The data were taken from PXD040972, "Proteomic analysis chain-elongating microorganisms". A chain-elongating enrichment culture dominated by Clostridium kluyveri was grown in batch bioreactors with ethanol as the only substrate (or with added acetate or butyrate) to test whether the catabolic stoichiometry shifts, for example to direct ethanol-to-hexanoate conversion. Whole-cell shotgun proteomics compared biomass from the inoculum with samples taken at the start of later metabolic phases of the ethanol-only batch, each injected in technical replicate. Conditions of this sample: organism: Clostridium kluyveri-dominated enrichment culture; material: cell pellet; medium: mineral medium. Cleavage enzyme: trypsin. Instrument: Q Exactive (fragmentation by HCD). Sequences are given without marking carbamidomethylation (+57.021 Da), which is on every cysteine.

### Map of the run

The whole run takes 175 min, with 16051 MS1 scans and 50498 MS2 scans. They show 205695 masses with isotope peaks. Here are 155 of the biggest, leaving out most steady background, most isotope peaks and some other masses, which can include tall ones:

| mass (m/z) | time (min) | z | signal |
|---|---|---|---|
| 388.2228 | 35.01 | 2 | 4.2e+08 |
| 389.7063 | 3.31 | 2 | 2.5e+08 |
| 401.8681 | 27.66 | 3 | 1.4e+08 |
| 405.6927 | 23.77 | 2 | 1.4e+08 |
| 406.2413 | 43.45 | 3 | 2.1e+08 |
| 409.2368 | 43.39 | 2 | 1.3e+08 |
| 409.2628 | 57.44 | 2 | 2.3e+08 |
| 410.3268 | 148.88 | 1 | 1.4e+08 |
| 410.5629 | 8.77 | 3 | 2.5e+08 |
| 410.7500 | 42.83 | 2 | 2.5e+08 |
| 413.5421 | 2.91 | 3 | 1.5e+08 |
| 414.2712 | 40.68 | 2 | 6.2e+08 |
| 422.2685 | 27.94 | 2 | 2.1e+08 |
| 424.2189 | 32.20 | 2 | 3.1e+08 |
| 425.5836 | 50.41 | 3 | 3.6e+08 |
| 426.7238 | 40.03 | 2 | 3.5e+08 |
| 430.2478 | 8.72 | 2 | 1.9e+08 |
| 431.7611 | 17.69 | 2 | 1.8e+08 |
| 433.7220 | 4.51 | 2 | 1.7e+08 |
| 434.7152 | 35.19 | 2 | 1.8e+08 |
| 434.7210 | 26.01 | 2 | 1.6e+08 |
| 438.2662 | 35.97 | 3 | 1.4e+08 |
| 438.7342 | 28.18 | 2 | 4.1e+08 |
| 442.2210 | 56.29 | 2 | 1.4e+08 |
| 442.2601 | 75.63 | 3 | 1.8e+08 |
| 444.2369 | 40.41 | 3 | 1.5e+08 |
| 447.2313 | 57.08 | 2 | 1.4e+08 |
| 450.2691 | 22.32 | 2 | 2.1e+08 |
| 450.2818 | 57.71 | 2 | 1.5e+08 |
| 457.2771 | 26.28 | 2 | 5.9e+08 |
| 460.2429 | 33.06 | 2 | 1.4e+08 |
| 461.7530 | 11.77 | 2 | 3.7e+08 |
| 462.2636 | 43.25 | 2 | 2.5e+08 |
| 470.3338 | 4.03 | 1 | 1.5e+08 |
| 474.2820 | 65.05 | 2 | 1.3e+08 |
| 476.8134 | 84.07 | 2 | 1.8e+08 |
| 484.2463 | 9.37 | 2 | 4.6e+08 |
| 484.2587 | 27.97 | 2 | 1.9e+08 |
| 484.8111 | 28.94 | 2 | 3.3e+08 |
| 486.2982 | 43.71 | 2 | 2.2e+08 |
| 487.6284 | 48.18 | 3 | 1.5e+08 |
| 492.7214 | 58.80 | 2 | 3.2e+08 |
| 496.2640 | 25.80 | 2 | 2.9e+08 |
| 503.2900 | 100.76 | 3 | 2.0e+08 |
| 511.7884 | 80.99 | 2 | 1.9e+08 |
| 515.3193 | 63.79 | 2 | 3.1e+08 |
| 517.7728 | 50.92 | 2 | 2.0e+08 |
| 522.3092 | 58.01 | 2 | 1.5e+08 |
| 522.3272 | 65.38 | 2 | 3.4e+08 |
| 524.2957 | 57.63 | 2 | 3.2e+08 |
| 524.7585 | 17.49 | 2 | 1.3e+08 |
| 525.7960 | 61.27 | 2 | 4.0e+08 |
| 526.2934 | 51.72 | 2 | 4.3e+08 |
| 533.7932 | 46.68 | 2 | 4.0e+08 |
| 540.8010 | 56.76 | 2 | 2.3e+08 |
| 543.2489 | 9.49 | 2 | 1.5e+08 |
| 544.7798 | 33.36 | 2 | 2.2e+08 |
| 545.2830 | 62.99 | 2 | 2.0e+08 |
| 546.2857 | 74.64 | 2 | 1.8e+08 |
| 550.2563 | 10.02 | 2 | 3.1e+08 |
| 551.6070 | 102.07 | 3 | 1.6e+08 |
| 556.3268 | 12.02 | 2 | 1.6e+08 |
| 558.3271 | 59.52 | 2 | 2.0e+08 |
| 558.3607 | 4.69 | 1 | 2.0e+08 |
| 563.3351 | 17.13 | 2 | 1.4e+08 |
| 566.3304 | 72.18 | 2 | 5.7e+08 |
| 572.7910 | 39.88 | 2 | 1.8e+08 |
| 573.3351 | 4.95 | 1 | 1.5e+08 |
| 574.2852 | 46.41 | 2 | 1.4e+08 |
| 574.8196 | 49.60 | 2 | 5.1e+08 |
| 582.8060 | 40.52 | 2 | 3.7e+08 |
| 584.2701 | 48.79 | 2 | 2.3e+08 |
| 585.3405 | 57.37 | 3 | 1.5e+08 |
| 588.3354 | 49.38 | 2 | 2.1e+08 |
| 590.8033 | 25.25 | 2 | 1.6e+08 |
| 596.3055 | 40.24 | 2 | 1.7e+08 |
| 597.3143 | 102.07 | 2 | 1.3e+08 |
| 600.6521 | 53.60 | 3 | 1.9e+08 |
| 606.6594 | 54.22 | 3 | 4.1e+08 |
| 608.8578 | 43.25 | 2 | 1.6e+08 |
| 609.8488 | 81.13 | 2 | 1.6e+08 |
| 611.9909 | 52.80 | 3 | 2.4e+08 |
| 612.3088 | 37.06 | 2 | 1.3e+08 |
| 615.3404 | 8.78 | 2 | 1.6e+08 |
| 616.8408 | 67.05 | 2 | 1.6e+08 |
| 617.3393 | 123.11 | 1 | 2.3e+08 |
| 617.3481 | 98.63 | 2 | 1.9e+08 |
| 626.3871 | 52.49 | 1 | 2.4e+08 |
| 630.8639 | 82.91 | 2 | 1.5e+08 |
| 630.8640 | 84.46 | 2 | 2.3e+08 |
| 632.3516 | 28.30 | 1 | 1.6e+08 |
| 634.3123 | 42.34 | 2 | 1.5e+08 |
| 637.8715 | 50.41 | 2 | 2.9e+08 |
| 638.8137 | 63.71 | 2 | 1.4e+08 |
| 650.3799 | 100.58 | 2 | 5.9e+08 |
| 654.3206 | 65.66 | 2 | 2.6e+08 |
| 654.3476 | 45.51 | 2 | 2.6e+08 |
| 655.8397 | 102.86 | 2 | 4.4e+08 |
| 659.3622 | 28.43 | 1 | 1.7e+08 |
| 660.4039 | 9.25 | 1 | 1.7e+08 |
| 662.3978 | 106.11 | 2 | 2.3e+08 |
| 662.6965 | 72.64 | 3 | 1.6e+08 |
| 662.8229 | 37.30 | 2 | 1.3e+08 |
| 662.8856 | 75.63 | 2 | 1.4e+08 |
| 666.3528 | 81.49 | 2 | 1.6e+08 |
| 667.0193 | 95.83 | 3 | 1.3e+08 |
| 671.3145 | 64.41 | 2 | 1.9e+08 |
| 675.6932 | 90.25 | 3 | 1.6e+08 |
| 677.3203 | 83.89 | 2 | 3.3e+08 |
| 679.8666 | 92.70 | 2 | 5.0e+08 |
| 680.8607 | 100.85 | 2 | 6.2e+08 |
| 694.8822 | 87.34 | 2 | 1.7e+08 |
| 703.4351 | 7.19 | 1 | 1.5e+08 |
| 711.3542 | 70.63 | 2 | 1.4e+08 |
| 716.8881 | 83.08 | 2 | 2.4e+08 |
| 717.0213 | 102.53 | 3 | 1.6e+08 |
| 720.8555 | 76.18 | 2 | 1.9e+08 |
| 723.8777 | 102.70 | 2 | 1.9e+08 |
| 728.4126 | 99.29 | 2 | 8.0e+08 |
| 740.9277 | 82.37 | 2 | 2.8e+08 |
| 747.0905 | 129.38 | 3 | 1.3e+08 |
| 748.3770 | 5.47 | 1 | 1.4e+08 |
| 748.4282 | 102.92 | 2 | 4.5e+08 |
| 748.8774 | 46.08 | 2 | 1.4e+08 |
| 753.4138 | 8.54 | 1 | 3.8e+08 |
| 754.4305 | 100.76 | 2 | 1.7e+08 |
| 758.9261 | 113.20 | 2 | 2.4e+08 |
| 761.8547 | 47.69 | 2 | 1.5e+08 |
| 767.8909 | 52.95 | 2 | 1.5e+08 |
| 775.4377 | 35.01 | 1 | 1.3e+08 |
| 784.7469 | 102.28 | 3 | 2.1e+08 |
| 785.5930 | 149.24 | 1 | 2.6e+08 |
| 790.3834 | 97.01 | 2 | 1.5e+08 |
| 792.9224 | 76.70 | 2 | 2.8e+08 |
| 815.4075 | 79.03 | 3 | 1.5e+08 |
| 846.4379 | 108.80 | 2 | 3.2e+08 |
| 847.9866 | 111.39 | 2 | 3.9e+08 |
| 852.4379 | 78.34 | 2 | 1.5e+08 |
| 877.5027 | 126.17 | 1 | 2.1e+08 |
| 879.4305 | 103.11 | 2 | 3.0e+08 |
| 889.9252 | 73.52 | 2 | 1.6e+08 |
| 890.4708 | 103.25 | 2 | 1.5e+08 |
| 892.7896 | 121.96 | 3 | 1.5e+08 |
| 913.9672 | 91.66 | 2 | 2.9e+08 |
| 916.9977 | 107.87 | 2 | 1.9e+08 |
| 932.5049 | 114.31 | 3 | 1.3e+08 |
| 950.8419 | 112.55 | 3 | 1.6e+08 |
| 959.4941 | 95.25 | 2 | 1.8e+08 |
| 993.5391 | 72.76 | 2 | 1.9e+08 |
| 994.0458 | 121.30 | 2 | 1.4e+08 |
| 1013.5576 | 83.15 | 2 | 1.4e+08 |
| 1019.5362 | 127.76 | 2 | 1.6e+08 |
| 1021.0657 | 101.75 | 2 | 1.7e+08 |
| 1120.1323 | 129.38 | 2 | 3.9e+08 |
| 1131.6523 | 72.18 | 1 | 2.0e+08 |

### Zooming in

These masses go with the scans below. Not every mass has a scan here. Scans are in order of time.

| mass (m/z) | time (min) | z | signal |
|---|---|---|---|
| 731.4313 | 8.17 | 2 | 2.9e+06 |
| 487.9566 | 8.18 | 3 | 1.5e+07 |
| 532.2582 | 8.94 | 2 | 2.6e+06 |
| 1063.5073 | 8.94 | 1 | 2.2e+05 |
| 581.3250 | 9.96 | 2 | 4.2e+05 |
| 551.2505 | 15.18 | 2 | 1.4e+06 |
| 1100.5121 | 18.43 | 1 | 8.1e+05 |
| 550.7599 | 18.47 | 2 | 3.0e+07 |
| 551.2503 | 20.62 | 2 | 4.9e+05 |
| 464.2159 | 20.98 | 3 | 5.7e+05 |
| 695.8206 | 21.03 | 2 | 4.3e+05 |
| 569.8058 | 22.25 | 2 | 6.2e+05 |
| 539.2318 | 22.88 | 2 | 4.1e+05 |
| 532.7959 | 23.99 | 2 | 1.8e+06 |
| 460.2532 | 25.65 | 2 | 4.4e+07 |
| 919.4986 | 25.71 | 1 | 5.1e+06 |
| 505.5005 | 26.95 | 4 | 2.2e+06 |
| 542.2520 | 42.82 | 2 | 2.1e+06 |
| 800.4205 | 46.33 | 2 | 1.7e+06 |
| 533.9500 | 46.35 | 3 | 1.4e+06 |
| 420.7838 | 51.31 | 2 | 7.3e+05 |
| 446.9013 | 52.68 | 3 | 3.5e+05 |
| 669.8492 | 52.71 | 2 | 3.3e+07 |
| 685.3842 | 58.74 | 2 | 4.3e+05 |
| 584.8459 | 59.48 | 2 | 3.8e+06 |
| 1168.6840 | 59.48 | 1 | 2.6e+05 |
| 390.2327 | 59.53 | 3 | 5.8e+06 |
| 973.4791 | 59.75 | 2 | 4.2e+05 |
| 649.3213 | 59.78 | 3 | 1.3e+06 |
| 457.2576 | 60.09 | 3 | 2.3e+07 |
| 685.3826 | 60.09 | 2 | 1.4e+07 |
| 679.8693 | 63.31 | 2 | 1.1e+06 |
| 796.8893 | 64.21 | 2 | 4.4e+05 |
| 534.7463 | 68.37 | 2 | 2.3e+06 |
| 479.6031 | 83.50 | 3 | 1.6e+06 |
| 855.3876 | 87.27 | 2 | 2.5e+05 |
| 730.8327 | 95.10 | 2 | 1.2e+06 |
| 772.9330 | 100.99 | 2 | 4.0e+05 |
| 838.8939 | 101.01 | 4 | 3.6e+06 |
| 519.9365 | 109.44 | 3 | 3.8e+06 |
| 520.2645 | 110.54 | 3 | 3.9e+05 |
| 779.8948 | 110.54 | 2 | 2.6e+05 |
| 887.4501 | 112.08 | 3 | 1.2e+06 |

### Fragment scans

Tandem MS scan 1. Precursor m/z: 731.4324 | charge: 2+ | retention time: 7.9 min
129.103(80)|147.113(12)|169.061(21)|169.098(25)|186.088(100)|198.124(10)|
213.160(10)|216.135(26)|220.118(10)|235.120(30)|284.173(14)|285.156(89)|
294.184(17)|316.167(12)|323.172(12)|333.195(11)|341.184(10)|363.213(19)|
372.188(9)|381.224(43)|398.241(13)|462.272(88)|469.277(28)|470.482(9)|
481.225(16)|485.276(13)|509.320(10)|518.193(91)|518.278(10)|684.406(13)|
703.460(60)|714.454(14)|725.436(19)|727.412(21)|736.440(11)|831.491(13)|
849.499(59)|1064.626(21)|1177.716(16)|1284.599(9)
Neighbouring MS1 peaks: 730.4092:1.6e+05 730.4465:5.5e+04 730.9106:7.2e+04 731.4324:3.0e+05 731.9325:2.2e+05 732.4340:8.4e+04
ID: GQVLSKPGSVKPHK
Match probability: 99%
Marked peaks:
ion	m/z
y1	147.113
y2	284.173
y3	381.224
y4	509.320
y8	849.499
y10	1064.626
y11	1177.716
b2	186.088
b3	285.156
b4	398.241
b5	485.276
y1-H2O	129.103
y3-H2O	363.213
y8-H2O	831.491
b2-NH3	169.061
PGSV internal	341.184
PGSVK internal	469.277

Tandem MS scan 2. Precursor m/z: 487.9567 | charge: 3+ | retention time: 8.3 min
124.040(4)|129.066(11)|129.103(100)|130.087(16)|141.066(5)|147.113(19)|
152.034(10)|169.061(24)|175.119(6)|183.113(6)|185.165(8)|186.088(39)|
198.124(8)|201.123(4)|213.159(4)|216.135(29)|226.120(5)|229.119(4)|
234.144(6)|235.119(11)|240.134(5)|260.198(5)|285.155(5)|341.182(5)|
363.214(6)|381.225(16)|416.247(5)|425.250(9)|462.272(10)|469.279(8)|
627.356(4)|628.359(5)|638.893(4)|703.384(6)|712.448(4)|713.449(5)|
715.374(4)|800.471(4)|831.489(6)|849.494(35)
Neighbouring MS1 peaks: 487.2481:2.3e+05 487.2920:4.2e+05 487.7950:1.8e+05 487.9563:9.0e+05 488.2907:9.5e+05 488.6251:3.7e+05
The same neutral mass as scan 1, at another charge and at about the same time. Recurring here: that scan's b2, b3, y1, y3 and y8.
ID: GQVLSKPGSVKPHK
Match probability: 90%
Marked peaks:
ion	m/z
y1	147.113
y3	381.225
y8	849.494
y8++	425.250
y12++	638.893
b2	186.088
b3	285.155
y1-H2O	129.103
y1-NH3	130.087
y3-H2O	363.214
y8-H2O	831.489
y8-H2O++	416.247
b2-NH3	169.061
PGSV internal	341.182
PGSVK internal	469.279

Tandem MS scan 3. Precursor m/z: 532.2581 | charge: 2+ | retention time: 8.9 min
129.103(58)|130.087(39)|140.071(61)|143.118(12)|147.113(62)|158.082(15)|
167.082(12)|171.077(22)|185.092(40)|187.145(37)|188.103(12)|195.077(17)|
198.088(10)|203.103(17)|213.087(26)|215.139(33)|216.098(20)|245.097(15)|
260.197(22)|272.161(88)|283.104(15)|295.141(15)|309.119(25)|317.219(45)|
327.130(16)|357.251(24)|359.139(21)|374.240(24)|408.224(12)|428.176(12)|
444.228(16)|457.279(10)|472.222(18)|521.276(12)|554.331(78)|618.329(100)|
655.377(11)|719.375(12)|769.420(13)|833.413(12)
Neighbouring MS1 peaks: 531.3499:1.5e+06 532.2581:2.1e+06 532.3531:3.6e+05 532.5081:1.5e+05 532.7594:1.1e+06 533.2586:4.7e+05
ID: ETNTPM(+15.99)NIK
Match probability: 99%
Marked peaks:
ion	m/z
y1	147.113
y2	260.197
y3	374.240
y4	521.276
y5	618.329
y6	719.375
y7	833.413
y1-H2O	129.103
y1-NH3	130.087
y4-CH4SO	457.279
y5-CH4SO	554.331
y6-CH4SO	655.377
y7-CH4SO	769.420
b2-H2O	213.087
b3-H2O	327.130
b4-H2O	428.176
a2	203.103
PM(+15.99)N internal	359.139
PM(+15.99)NI internal	472.222

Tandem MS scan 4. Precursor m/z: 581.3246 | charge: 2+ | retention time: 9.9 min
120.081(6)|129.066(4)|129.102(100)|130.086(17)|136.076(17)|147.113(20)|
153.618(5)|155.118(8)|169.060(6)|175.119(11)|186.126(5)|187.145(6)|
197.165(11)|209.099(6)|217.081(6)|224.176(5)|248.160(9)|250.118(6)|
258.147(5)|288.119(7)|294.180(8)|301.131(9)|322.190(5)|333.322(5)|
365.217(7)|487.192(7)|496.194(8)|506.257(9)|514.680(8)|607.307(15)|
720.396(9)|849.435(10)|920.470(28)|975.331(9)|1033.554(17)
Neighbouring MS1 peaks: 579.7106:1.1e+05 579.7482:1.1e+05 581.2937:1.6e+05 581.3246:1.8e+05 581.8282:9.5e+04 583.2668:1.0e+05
ID: KLAEITGNSTK
Match probability: 99%
Marked peaks:
ion	m/z
y1	147.113
y2	248.160
y5	506.257
y6	607.307
y7	720.396
y8	849.435
y9	920.470
y10	1033.554
y1-H2O	129.102
y1-NH3	130.086
b2-H2O	224.176

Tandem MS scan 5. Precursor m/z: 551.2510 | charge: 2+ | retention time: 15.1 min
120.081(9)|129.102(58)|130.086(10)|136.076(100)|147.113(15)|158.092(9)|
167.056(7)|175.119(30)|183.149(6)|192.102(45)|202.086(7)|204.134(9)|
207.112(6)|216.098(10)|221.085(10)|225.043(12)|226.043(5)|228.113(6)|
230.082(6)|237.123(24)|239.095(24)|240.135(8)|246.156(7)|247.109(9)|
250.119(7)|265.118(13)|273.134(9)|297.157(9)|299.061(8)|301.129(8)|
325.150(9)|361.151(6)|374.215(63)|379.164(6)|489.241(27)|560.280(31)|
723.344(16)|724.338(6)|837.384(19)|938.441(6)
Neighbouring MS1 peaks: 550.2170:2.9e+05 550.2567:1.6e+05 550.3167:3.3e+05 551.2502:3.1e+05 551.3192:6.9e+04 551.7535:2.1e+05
ID: YTNYAN(+0.98)QAR
Match probability: 95%
Marked peaks:
ion	m/z
y1	175.119
y2	246.156
y3	374.215
y4	489.241
y5	560.280
y6	723.344
y7	837.384
y8	938.441
b2	265.118
b3	379.164
y1-NH3	158.092
b2-H2O	247.109
b3-H2O	361.151
a2	237.123
TN internal	216.098
imm Y	136.076

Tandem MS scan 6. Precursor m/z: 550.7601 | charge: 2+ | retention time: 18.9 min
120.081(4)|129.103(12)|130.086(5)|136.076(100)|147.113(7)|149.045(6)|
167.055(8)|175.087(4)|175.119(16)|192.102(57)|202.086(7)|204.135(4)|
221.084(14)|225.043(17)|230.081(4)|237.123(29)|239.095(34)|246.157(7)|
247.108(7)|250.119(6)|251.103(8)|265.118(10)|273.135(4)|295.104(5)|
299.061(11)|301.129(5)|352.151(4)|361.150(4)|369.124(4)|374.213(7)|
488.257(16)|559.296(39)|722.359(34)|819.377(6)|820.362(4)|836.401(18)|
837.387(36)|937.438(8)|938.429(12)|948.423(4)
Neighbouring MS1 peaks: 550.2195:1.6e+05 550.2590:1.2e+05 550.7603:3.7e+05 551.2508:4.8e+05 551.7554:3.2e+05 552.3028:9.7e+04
Relative to scan 5, this peptide measures about 0.98 Da lighter. The peaks in common include that scan's b2, y1, y2 and y3. Moved by the same mass: that scan's y4 to 488.257, y5 to 559.296, y6 to 722.359, y7 to 836.401.
ID: YTNYANQAR
Match probability: 99%
Marked peaks:
ion	m/z
y1	175.119
y2	246.157
y3	374.213
y4	488.257
y5	559.296
y6	722.359
y7	836.401
b2	265.118
y7-NH3	819.377
b2-H2O	247.108
b3-H2O	361.150
a2	237.123
imm Y	136.076

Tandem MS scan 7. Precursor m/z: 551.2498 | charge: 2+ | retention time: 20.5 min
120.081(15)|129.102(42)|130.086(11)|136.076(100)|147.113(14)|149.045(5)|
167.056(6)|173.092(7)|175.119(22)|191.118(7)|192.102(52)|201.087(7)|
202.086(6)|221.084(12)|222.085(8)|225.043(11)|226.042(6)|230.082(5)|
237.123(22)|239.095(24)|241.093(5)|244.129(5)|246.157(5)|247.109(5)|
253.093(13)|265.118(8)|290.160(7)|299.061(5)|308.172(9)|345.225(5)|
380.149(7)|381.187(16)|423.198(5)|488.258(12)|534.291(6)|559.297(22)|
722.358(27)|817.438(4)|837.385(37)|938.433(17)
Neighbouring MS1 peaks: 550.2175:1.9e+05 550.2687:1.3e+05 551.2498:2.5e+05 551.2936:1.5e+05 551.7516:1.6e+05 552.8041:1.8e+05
The same precursor as scan 5, but 5 min later. A modification may sit on another residue here, which would move the fragments between the two sites. Recurring here: that scan's b2, y1, y2, y7 and y8.
ID: YTN(+0.98)YANQAR
Match probability: 99%
Marked peaks:
ion	m/z
y1	175.119
y2	246.157
y4	488.258
y5	559.297
y6	722.358
y7	837.385
y8	938.433
b2	265.118
b3	380.149
b2-H2O	247.109
a2	237.123
imm Y	136.076

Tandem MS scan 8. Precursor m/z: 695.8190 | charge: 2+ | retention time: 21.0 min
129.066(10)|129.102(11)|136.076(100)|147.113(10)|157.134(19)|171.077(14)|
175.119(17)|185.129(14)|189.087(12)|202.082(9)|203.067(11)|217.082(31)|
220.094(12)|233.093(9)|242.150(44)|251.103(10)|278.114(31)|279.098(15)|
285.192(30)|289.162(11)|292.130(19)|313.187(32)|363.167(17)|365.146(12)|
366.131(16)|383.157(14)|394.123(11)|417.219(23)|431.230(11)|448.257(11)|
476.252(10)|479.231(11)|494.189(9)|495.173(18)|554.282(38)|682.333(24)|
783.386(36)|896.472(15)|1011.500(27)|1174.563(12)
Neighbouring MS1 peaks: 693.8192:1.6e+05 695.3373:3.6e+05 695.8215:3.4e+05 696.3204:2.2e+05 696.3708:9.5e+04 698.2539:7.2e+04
ID: TDYDLTQHQNR
Match probability: 99%
Marked peaks:
ion	m/z
y1	175.119
y2	289.162
y3	417.219
y4	554.282
y5	682.333
y6	783.386
y7	896.472
y8	1011.500
y9	1174.563
b2	217.082
b4	495.173
a2	189.087
DY-CO internal	251.103
DY internal	279.098
DYD internal	394.123
imm Y	136.076

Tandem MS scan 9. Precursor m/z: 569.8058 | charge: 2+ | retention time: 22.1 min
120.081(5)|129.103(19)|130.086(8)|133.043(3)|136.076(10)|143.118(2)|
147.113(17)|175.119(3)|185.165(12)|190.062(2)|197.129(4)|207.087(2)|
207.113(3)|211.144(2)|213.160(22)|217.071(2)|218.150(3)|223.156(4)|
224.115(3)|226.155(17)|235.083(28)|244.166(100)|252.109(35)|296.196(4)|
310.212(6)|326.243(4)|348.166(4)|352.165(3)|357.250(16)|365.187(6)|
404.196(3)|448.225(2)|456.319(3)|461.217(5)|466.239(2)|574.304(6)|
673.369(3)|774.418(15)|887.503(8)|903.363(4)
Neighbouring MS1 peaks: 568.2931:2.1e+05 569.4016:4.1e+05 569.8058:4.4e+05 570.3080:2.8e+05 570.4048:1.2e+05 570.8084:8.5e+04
ID: NHITVIGCPK
Match probability: 99%
Marked peaks:
ion	m/z
y1	147.113
y2	244.166
y3	404.196
y4	461.217
y5	574.304
y6	673.369
y7	774.418
y8	887.503
b2	252.109
b4	466.239
b8++	448.225
y1-H2O	129.103
y1-NH3	130.086
y2-H2O	226.155
b2-NH3	235.083
b3-NH3	348.166
a2	224.115
VI-CO internal	185.165
VI internal	213.160
imm C(cam)	133.043

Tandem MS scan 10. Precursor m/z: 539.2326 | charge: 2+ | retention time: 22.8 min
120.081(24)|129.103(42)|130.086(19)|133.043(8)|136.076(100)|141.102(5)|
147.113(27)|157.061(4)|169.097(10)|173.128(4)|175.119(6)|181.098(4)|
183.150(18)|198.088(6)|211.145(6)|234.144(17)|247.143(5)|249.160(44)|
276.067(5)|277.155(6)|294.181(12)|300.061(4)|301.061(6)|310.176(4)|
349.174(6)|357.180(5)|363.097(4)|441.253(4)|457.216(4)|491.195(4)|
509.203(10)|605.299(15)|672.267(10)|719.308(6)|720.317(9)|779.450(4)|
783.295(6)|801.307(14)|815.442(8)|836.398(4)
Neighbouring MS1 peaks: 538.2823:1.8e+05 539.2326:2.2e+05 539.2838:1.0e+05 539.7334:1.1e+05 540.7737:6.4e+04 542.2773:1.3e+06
ID: YIEYCDSK
Match probability: 98%
Marked peaks:
ion	m/z
y1	147.113
y2	234.144
y3	349.174
y4	509.203
y5	672.267
y6	801.307
b2	277.155
y1-H2O	129.103
y1-NH3	130.086
y4-H2O	491.195
y6-H2O	783.295
a2	249.160
CD internal	276.067
CDS internal	363.097
imm C(cam)	133.043
imm Y	136.076

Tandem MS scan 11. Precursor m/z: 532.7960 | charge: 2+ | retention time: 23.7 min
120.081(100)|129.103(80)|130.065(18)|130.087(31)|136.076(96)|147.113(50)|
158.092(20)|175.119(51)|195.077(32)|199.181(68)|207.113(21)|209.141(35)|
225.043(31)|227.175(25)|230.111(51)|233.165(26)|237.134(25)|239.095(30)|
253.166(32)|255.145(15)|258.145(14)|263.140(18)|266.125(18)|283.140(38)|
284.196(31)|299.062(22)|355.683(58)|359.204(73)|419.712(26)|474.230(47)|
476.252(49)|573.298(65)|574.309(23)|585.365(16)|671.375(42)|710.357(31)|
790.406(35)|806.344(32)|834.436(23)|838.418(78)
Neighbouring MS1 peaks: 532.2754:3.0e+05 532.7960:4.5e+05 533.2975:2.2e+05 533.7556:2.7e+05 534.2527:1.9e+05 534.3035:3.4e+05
ID: ILGAHVDSPR
Match probability: 99%
Marked peaks:
ion	m/z
y1	175.119
y3	359.204
y4	474.230
y5	573.298
y6	710.357
y6++	355.683
y8	838.418
y8++	419.712
y9++	476.252
b2	227.175
b3	284.196
y1-NH3	158.092
y2-NH3	255.145
a2	199.181
HV-CO internal	209.141
HV internal	237.134
GAH internal	266.125

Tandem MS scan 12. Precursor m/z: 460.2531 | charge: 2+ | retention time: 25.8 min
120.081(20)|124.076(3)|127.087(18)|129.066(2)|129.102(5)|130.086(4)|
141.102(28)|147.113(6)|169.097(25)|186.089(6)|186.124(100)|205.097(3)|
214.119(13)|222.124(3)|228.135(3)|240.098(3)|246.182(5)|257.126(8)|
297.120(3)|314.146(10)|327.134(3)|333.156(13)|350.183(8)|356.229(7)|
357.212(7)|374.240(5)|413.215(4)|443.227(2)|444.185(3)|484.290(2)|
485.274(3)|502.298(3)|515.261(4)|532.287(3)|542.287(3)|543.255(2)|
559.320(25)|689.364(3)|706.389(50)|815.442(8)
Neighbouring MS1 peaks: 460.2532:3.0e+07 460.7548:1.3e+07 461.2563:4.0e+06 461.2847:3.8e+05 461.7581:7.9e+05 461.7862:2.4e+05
ID: NVFGQQVK
Match probability: 99%
Marked peaks:
ion	m/z
y1	147.113
y2	246.182
y3	374.240
y4	502.298
y5	559.320
y6	706.389
b2	214.119
y1-H2O	129.102
y1-NH3	130.086
y3-H2O	356.229
y3-NH3	357.212
y4-H2O	484.290
y4-NH3	485.274
y6-NH3	689.364
a2	186.124
GQ internal	186.089
FG internal	205.097
QV internal	228.135
QQ internal	257.126
GQQ internal	314.146
FGQ internal	333.156
GQQV internal	413.215
imm F	120.081

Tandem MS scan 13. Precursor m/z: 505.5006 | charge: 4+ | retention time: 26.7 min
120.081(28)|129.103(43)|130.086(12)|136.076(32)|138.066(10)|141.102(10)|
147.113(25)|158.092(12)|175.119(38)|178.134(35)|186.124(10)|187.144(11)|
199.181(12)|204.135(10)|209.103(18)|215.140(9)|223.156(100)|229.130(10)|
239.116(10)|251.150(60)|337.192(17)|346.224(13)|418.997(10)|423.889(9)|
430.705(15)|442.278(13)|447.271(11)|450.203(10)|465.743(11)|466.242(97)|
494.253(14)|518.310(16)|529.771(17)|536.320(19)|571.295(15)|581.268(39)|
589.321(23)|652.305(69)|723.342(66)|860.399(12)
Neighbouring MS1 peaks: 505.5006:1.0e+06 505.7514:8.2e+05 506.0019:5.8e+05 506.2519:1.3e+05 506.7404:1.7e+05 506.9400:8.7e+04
ID: HILTAHEQGATHAADGYAR
Match probability: 99%
Marked peaks:
ion	m/z
y1	175.119
y4	466.242
y5	581.268
y6	652.305
y7	723.342
y8	860.399
y8++	430.705
b2	251.150
b5	536.320
b6++	337.192
b8++	465.743
b9++	494.253
b10++	529.771
y1-NH3	158.092
y2-NH3	229.130
b3-H2O	346.224
b4-H2O	447.271
b5-H2O	518.310
b11-H2O++	571.295
a2	223.156
LT-CO internal	187.144
AH internal	209.103
LT internal	215.140
TH internal	239.116
imm Y	136.076

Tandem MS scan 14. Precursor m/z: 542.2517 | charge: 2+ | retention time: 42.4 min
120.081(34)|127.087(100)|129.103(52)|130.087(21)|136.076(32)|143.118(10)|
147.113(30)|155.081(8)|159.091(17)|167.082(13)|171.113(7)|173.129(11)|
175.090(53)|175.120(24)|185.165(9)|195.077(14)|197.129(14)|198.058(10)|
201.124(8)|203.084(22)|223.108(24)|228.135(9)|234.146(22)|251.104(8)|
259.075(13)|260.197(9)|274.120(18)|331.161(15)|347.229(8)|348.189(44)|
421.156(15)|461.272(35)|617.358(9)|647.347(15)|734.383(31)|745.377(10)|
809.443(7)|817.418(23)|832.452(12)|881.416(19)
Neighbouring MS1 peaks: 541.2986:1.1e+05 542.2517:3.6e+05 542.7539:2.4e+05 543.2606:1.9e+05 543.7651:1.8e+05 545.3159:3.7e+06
ID: AMM(+15.99)SWINSK
Match probability: 99%
Marked peaks:
ion	m/z
y1	147.113
y2	234.146
y3	348.189
y4	461.272
y5	647.347
y6	734.383
y7	881.416
b2	203.084
y1-H2O	129.103
y1-NH3	130.087
y3-NH3	331.161
y7-CH4SO	817.418
a2	175.090
M(+15.99)SW internal	421.156
imm W	159.091

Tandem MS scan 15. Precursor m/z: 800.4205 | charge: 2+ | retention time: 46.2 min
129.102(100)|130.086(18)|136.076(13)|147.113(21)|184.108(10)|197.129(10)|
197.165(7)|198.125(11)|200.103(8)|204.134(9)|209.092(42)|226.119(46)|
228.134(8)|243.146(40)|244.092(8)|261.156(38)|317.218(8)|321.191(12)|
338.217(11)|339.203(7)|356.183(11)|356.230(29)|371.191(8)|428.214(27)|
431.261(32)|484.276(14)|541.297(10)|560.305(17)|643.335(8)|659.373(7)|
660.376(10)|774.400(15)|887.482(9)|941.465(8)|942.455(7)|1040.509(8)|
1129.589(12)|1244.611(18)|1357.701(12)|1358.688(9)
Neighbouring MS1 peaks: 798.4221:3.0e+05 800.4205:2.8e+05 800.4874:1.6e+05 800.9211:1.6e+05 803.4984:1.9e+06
ID: NKIDNQLDVEGINK
Match probability: 99%
Marked peaks:
ion	m/z
y1	147.113
y2	261.156
y4	431.261
y5	560.305
y6	659.373
y7	774.400
y8	887.482
y10	1129.589
y11	1244.611
y12	1357.701
b2	243.146
b3	356.230
b8	941.465
y1-H2O	129.102
y1-NH3	130.086
b2-NH3	226.119
b3-H2O	338.217
b3-NH3	339.203
IN internal	228.134

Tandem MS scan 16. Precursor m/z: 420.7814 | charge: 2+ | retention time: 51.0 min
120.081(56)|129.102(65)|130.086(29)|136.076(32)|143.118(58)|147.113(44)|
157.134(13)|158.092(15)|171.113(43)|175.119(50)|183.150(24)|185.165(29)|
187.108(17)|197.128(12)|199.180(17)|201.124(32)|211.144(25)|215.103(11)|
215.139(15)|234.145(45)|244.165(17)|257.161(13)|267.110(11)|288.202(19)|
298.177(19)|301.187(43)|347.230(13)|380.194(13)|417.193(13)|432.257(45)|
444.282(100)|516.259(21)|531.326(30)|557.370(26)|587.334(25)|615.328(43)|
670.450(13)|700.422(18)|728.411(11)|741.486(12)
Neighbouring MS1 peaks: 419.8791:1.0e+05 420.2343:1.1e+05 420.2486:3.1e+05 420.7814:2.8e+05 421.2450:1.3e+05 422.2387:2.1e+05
ID: VAILPLSK
Match probability: 98%
Marked peaks:
ion	m/z
y1	147.113
y2	234.145
y3	347.230
y4	444.282
y5	557.370
y6	670.450
y7	741.486
b2	171.113
y1-H2O	129.102
y1-NH3	130.086
a2	143.118
PLS internal	298.177

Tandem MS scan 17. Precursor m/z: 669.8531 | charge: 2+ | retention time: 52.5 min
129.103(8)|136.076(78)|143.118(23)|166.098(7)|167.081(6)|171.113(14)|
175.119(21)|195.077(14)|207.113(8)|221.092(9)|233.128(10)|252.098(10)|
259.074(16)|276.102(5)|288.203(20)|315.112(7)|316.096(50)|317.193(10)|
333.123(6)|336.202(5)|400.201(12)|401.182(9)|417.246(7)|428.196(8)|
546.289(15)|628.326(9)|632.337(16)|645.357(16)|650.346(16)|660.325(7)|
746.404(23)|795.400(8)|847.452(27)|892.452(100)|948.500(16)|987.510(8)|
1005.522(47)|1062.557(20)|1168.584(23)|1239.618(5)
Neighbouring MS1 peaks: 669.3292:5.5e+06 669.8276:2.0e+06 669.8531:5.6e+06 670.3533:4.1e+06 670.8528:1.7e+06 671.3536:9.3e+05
ID: VAYGTTTVEEIR
Match probability: 90%
Marked peaks:
ion	m/z
y1	175.119
y2	288.203
y3	417.246
y4	546.289
y5	645.357
y6	746.404
y7	847.452
y8	948.500
y9	1005.522
y10	1168.584
y11	1239.618
b2	171.113
y5-NH3	628.326
y9-H2O	987.510
a2	143.118
YG internal	221.092
imm Y	136.076

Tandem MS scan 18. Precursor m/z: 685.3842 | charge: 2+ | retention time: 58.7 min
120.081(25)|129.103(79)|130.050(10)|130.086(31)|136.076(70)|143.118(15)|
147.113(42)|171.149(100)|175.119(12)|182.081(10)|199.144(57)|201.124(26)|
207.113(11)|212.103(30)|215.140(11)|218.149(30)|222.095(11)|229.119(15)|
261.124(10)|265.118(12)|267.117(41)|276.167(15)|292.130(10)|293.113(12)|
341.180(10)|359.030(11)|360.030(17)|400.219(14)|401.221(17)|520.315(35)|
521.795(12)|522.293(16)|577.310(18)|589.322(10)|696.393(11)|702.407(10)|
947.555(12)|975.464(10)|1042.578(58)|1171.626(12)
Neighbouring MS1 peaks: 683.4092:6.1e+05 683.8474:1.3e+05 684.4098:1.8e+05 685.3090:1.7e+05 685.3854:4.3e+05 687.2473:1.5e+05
ID: VVEPDKLLEEAK
Match probability: 99%
Marked peaks:
ion	m/z
y1	147.113
y2	218.149
y5	589.322
y6	702.407
y9	1042.578
y9++	521.795
y10	1171.626
b2	199.144
y1-H2O	129.103
y1-NH3	130.086
y2-NH3	201.124
y10-H2O++	577.310
a2	171.149
VE internal	229.119
PDK internal	341.180
PDKLLE internal	696.393
y9++ M+1	522.293

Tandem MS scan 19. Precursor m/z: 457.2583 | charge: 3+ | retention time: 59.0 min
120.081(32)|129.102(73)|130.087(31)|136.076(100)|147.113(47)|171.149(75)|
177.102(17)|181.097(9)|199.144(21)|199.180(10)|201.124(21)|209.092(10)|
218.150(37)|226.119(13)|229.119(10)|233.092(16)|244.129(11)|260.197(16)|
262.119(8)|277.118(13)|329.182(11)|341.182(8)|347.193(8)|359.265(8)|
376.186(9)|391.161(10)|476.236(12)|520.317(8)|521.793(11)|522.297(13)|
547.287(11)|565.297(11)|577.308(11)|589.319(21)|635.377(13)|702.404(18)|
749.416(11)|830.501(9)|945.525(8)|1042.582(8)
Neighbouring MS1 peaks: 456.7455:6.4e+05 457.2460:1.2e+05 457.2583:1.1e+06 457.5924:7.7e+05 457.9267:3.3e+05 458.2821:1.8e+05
Same neutral mass as scan 18, at another charge and at about the same time. The peaks in common include scan 18's b2, y1, y2, y5, y6, y9 and y9++.
ID: VVEPDKLLEEAK
Match probability: 99%
Marked peaks:
ion	m/z
y1	147.113
y2	218.150
y3	347.193
y4	476.236
y5	589.319
y6	702.404
y7	830.501
y8	945.525
y9	1042.582
y9++	521.793
b2	199.144
y1-H2O	129.102
y1-NH3	130.087
y2-NH3	201.124
y3-H2O	329.182
y10-H2O++	577.308
a2	171.149
VE internal	229.119
DK internal	244.129
PDK internal	341.182
y9++ M+1	522.297

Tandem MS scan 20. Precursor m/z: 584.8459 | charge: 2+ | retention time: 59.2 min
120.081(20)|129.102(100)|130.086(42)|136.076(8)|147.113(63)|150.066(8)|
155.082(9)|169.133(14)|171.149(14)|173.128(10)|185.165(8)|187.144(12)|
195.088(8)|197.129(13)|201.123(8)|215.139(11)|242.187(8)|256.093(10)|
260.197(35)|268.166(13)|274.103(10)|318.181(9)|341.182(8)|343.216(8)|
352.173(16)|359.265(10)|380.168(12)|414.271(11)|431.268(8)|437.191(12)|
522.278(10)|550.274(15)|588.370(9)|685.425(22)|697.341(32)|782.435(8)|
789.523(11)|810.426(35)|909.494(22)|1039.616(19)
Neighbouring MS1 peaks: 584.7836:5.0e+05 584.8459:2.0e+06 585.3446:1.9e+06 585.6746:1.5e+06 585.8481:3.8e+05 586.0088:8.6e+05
ID: GGAGHGIFIVLK
Match probability: 99%
Marked peaks:
ion	m/z
y1	147.113
y2	260.197
y3	359.265
y7	789.523
b5	380.168
b6	437.191
b7	550.274
b8	697.341
b9	810.426
b10	909.494
y1-H2O	129.102
y1-NH3	130.086
y2-H2O	242.187
a5	352.173
a7	522.278
a9	782.435
GH internal	195.088
GIF internal	318.181
GIFI internal	431.268
imm F	120.081
Probably mixed in: GDTITVKPVASPGIATVK/3 at m/z 585.34, with b3 274.103, y6 588.370, y7 685.425, y11 1039.616

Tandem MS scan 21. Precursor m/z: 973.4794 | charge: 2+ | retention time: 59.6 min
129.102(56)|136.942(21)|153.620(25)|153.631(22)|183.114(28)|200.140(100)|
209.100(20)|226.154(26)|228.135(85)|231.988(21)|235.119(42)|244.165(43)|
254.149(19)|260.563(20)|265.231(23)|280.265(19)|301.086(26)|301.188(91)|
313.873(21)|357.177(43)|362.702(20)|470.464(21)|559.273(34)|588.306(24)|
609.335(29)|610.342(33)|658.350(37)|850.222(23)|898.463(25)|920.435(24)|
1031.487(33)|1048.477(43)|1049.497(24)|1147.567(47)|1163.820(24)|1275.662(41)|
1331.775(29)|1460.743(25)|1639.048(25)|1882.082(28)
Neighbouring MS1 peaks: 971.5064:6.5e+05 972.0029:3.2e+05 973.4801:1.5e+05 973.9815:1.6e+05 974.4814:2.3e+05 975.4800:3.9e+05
ID: NLEEGQKVQFDVEEGPK
Match probability: 99%
Marked peaks:
ion	m/z
y2	244.165
y3	301.188
y5	559.273
y8	920.435
y10	1147.567
y11	1275.662
y13	1460.743
b2	228.135
b3	357.177
b8	898.463
y1-H2O	129.102
y2-H2O	226.154
a2	200.140

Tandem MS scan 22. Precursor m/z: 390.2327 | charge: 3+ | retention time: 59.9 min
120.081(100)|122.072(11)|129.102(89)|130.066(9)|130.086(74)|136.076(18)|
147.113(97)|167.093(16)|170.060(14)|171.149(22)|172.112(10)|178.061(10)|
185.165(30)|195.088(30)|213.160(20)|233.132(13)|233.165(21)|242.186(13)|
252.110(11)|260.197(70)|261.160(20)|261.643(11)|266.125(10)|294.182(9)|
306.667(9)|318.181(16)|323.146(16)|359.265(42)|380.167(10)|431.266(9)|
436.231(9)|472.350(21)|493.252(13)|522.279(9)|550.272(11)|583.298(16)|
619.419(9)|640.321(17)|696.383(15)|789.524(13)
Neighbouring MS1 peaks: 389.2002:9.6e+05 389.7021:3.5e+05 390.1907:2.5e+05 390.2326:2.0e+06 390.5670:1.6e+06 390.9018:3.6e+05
Same neutral mass as scan 20, at another charge. Recurring here: that scan's b5, b7, y1, y2, y3 and y7.
ID: GGAGHGIFIVLK
Match probability: 99%
Marked peaks:
ion	m/z
y1	147.113
y2	260.197
y3	359.265
y4	472.350
y5	619.419
y7	789.524
b5	380.167
b7	550.272
y1-H2O	129.102
y1-NH3	130.086
y2-H2O	242.186
a7	522.279
GH-CO internal	167.093
IV-CO internal	185.165
GH internal	195.088
IV internal	213.160
IF-CO internal	233.165
GHG internal	252.110
IF internal	261.160
AGH internal	266.125
GIF internal	318.181
GAGH internal	323.146
GIFI internal	431.266
imm F	120.081

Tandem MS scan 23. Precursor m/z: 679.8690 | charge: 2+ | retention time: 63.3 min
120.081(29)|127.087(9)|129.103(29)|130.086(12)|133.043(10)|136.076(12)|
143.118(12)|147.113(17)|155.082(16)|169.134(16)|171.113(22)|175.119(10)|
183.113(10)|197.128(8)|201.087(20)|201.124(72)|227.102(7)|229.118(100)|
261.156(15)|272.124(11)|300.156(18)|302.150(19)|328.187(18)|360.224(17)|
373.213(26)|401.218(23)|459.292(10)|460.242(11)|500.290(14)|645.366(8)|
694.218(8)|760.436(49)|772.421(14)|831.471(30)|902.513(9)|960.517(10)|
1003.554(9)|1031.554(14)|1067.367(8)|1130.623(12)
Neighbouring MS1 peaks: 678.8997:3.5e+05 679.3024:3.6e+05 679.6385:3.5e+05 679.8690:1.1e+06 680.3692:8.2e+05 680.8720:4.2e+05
ID: VEVAEAPGFVVNK
Match probability: 99%
Marked peaks:
ion	m/z
y1	147.113
y2	261.156
y3	360.224
y4	459.292
y7	760.436
y8	831.471
y9	960.517
y10	1031.554
y11	1130.623
b2	229.118
b3	328.187
y1-H2O	129.103
y1-NH3	130.086
a2	201.124
PG-CO internal	127.087
VA-CO internal	143.118
PG internal	155.082
VA internal	171.113
AE internal	201.087
AEA internal	272.124
EVA internal	300.156
PGF internal	302.150
PGFV internal	401.218
PGFVV internal	500.290
imm F	120.081

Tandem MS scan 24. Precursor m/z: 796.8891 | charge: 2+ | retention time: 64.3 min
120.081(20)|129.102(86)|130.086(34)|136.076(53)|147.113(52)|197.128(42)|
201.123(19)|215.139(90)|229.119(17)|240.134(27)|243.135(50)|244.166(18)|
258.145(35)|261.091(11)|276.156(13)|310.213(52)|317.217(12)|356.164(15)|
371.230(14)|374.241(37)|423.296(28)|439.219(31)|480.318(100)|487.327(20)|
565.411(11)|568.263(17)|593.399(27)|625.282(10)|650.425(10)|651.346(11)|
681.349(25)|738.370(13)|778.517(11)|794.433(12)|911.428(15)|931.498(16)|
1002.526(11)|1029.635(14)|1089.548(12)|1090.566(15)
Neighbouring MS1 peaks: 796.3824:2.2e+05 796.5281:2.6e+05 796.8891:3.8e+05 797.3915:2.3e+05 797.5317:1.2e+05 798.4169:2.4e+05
ID: ELMESAHIIEYEK at M+1
Match probability: 99%
Marked peaks:
ion	m/z
y1	147.113
y2	276.156
y3	439.219
y4	568.263
y5	681.349
y6	794.433
y7	931.498
y8	1002.526
y9	1089.548
b2	243.135
b8	911.428
y1-H2O	129.102
y1-NH3	130.086
y2-H2O	258.145
b3-H2O	356.164
a2	215.139
ME internal	261.091
imm Y	136.076

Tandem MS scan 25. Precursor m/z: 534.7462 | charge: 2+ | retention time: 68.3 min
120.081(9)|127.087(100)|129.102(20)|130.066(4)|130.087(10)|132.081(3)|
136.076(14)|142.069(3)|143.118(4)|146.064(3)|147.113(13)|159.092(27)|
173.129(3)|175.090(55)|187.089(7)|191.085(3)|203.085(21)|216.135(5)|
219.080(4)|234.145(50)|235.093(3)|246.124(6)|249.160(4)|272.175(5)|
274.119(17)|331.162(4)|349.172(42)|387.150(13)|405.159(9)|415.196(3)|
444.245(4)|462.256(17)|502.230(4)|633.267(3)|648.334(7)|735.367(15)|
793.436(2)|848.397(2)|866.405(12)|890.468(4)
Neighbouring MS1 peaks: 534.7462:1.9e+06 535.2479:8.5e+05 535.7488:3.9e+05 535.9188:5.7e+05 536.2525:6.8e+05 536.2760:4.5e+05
Compared with scan 14, this peptide measures about 15.01 Da lighter. The peaks in common include scan 14's b2, y1 and y2. Shifted by that mass: scan 14's y7 to 866.405.
ID: AMMSWIN(+0.98)SK
Match probability: 99%
Marked peaks:
ion	m/z
y1	147.113
y2	234.145
y3	349.172
y4	462.256
y5	648.334
y6	735.367
y7	866.405
b2	203.085
y1-H2O	129.102
y1-NH3	130.087
y2-H2O	216.135
y3-H2O	331.162
y4-H2O	444.245
y7-H2O	848.397
a2	175.090
MS-CO internal	191.085
MS internal	219.080
SW-CO internal	246.124
SW internal	274.119
MSW-H2O internal	387.150
MSW internal	405.159
WIN(+0.98) internal	415.196
SWIN(+0.98) internal	502.230
imm W	159.092

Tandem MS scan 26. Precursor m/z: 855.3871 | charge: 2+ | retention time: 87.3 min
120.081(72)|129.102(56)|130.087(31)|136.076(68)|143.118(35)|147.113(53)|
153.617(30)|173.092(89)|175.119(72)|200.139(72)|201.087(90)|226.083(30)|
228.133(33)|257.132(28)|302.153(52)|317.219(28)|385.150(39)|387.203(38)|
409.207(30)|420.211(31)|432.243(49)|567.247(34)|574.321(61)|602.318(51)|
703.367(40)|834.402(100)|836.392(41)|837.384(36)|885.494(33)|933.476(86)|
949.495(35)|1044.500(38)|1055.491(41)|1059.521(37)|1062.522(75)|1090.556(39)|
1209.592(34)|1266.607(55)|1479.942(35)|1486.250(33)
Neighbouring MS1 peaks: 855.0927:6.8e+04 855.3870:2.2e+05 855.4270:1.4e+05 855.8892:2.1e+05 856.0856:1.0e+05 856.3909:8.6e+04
ID: AEENGFEVMEAADAVK
Match probability: 99%
Marked peaks:
ion	m/z
y1	147.113
y3	317.219
y4	432.243
y6	574.321
y7	703.367
y8	834.402
y9	933.476
y10	1062.522
y11	1209.592
y12	1266.607
b2	201.087
y1-H2O	129.102
y1-NH3	130.087
y10-H2O	1044.500
a2	173.092
imm F	120.081

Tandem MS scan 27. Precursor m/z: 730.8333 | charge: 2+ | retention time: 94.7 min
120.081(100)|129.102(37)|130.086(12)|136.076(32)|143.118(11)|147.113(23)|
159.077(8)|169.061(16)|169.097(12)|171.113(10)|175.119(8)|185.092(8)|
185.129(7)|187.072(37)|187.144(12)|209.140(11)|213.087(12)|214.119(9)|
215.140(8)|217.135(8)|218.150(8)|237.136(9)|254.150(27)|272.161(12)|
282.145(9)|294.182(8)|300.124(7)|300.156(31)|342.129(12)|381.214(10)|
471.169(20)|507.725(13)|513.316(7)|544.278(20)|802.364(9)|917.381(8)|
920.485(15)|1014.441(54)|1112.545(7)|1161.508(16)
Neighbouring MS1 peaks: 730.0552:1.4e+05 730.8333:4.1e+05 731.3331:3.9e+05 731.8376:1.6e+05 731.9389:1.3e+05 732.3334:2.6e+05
ID: EGIFPDEEYSFK
Match probability: 99%
Marked peaks:
ion	m/z
y1	147.113
y2	294.182
y3	381.214
y6	802.364
y8	1014.441
y8++	507.725
y9	1161.508
b2	187.072
b3	300.156
b5	544.278
y1-H2O	129.102
y1-NH3	130.086
b2-H2O	169.061
b3-H2O	282.145
a2	159.077
a3	272.161
GI-CO internal	143.118
GI internal	171.113
PD-CO internal	185.092
PD internal	213.087
PDE internal	342.129
PDEE internal	471.169
imm F	120.081
imm Y	136.076

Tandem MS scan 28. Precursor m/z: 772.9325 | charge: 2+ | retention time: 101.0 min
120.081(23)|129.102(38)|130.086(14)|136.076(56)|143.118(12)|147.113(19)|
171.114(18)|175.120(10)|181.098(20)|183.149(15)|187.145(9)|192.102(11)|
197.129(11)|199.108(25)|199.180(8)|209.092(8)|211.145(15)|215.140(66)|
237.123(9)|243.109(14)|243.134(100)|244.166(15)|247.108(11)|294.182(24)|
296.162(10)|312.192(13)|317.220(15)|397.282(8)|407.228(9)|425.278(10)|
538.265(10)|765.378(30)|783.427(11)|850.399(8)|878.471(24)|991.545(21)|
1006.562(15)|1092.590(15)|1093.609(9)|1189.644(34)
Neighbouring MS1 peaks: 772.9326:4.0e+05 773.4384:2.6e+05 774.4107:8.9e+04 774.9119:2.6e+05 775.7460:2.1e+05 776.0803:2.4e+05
ID: LEIPTIITEQYPK
Match probability: 99%
Marked peaks:
ion	m/z
y1	147.113
y2	244.166
y3	407.228
y6	765.378
y7	878.471
y8	991.545
y9	1092.590
y10	1189.644
b2	243.134
y1-H2O	129.102
y1-NH3	130.086
a2	215.140
PT-CO internal	171.114
PT-H2O internal	181.098
IP-CO internal	183.149
PT internal	199.108
IP internal	211.145
IPT-H2O internal	294.182
IPT internal	312.192
IPTI internal	425.278
imm Y	136.076

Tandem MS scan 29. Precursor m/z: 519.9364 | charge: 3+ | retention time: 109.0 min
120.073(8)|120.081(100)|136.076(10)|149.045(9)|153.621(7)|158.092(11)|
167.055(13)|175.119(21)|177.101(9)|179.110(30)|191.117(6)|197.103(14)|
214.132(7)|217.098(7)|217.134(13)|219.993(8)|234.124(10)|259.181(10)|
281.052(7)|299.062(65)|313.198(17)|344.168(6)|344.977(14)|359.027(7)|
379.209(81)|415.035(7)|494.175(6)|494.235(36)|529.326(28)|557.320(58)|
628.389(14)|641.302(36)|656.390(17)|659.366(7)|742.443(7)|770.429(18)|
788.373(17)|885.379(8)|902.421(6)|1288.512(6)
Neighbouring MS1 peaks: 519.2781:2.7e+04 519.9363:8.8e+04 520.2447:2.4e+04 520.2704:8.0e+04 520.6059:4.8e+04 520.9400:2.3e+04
ID: GRVPFVNFFDGFR
Match probability: 99%
Marked peaks:
ion	m/z
y1	175.119
y3	379.209
y4	494.235
y5	641.302
y6	788.373
y7	902.421
b2	214.132
b3	313.198
b5	557.320
b6	656.390
b7	770.429
y1-NH3	158.092
y7-NH3	885.379
b2-NH3	197.103
a5	529.326
a6	628.389
imm F	120.081

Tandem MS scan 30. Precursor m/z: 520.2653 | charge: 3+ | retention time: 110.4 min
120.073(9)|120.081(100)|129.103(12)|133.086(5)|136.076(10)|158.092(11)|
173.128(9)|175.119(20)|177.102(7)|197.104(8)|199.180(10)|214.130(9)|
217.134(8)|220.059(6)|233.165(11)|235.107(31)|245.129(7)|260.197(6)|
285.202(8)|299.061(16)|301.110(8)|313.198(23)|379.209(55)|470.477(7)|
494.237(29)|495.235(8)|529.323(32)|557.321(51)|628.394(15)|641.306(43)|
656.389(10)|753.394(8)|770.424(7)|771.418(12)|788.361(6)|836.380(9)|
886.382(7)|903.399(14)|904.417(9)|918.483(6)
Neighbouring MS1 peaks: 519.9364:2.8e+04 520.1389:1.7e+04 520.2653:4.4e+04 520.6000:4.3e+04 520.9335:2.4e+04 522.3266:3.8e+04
Against scan 29, this peptide measures about 0.99 Da heavier. Recurring here: that scan's b2, b3, b5, b6, y1, y3, y4 and y5. Shifted by that mass: scan 29's b7 to 771.418, y7 to 903.399.
ID: GRVPFVN(+0.98)FFDGFR
Match probability: 99%
Marked peaks:
ion	m/z
y1	175.119
y3	379.209
y4	494.237
y5	641.306
y7	903.399
b2	214.130
b3	313.198
b5	557.321
b6	656.389
b7	771.418
b8	918.483
y1-NH3	158.092
y7-NH3	886.382
b2-NH3	197.104
a3	285.202
a5	529.323
a6	628.394
PF-CO internal	217.134
PF internal	245.129
imm F	120.081

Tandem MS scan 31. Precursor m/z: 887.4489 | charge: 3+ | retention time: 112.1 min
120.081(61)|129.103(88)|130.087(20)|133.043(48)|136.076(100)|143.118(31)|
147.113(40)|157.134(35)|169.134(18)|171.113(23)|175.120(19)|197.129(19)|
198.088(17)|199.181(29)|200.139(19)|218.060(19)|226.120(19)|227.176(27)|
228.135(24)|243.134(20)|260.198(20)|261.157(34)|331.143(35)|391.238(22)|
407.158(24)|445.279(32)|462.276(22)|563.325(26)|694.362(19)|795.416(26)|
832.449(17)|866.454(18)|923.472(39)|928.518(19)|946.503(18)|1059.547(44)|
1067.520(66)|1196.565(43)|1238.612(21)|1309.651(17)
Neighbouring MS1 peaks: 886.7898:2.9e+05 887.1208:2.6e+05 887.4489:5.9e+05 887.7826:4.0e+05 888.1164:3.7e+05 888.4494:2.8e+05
ID: AIKEYNLNYELLEGSGATMTAMLK
Match probability: 99%
Marked peaks:
ion	m/z
y1	147.113
y2	260.198
y3	391.238
y4	462.276
y5	563.325
y6	694.362
y7	795.416
y8	866.454
y9	923.472
y11	1067.520
y12	1196.565
y13	1309.651
b8	946.503
b10	1238.612
y1-H2O	129.103
y1-NH3	130.087
a2	157.134
LL-CO internal	199.181
NL-CO internal	200.139
LL internal	227.176
NL internal	228.135
EL internal	243.134
EYN internal	407.158
imm Y	136.076

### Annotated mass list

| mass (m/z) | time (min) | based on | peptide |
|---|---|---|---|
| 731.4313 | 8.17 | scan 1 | GQVLSKPGSVKPHK |
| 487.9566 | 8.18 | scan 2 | GQVLSKPGSVKPHK |
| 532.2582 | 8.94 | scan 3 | ETNTPM(+15.99)NIK |
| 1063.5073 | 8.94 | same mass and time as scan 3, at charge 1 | ETNTPM(+15.99)NIK |
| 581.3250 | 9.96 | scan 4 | KLAEITGNSTK |
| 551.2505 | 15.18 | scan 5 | YTNYAN(+0.98)QAR |
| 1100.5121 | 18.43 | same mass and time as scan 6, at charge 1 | YTNYANQAR |
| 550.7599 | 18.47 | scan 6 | YTNYANQAR |
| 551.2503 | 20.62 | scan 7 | YTN(+0.98)YANQAR |
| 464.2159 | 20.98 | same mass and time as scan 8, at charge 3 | TDYDLTQHQNR |
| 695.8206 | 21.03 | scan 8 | TDYDLTQHQNR |
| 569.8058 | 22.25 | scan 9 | NHITVIGCPK |
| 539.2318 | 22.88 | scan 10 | YIEYCDSK |
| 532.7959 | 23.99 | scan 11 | ILGAHVDSPR |
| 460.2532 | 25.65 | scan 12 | NVFGQQVK |
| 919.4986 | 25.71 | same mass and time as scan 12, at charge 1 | NVFGQQVK |
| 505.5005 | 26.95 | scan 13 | HILTAHEQGATHAADGYAR |
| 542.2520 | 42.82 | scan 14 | AMM(+15.99)SWINSK |
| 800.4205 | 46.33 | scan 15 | NKIDNQLDVEGINK |
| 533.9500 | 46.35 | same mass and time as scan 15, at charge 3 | NKIDNQLDVEGINK |
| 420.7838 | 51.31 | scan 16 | VAILPLSK |
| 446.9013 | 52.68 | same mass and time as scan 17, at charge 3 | VAYGTTTVEEIR |
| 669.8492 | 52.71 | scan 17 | VAYGTTTVEEIR |
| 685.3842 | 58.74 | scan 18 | VVEPDKLLEEAK |
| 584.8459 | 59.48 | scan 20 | GGAGHGIFIVLK |
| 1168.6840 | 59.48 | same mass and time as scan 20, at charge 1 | GGAGHGIFIVLK |
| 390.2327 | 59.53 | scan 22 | GGAGHGIFIVLK |
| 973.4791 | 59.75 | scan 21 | NLEEGQKVQFDVEEGPK |
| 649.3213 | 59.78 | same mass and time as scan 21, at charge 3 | NLEEGQKVQFDVEEGPK |
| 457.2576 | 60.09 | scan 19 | VVEPDKLLEEAK |
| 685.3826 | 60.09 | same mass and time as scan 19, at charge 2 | VVEPDKLLEEAK |
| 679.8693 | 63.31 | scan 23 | VEVAEAPGFVVNK |
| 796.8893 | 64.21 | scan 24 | ELMESAHIIEYEK at M+1 |
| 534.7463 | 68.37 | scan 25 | AMMSWIN(+0.98)SK |
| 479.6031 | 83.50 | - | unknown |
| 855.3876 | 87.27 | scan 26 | AEENGFEVMEAADAVK |
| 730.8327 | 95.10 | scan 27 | EGIFPDEEYSFK |
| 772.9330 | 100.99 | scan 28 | LEIPTIITEQYPK |
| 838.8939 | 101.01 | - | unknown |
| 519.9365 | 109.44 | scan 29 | GRVPFVNFFDGFR |
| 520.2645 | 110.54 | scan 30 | GRVPFVN(+0.98)FFDGFR |
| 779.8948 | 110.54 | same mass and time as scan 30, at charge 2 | GRVPFVN(+0.98)FFDGFR |
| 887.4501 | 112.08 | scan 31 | AIKEYNLNYELLEGSGATMTAMLK |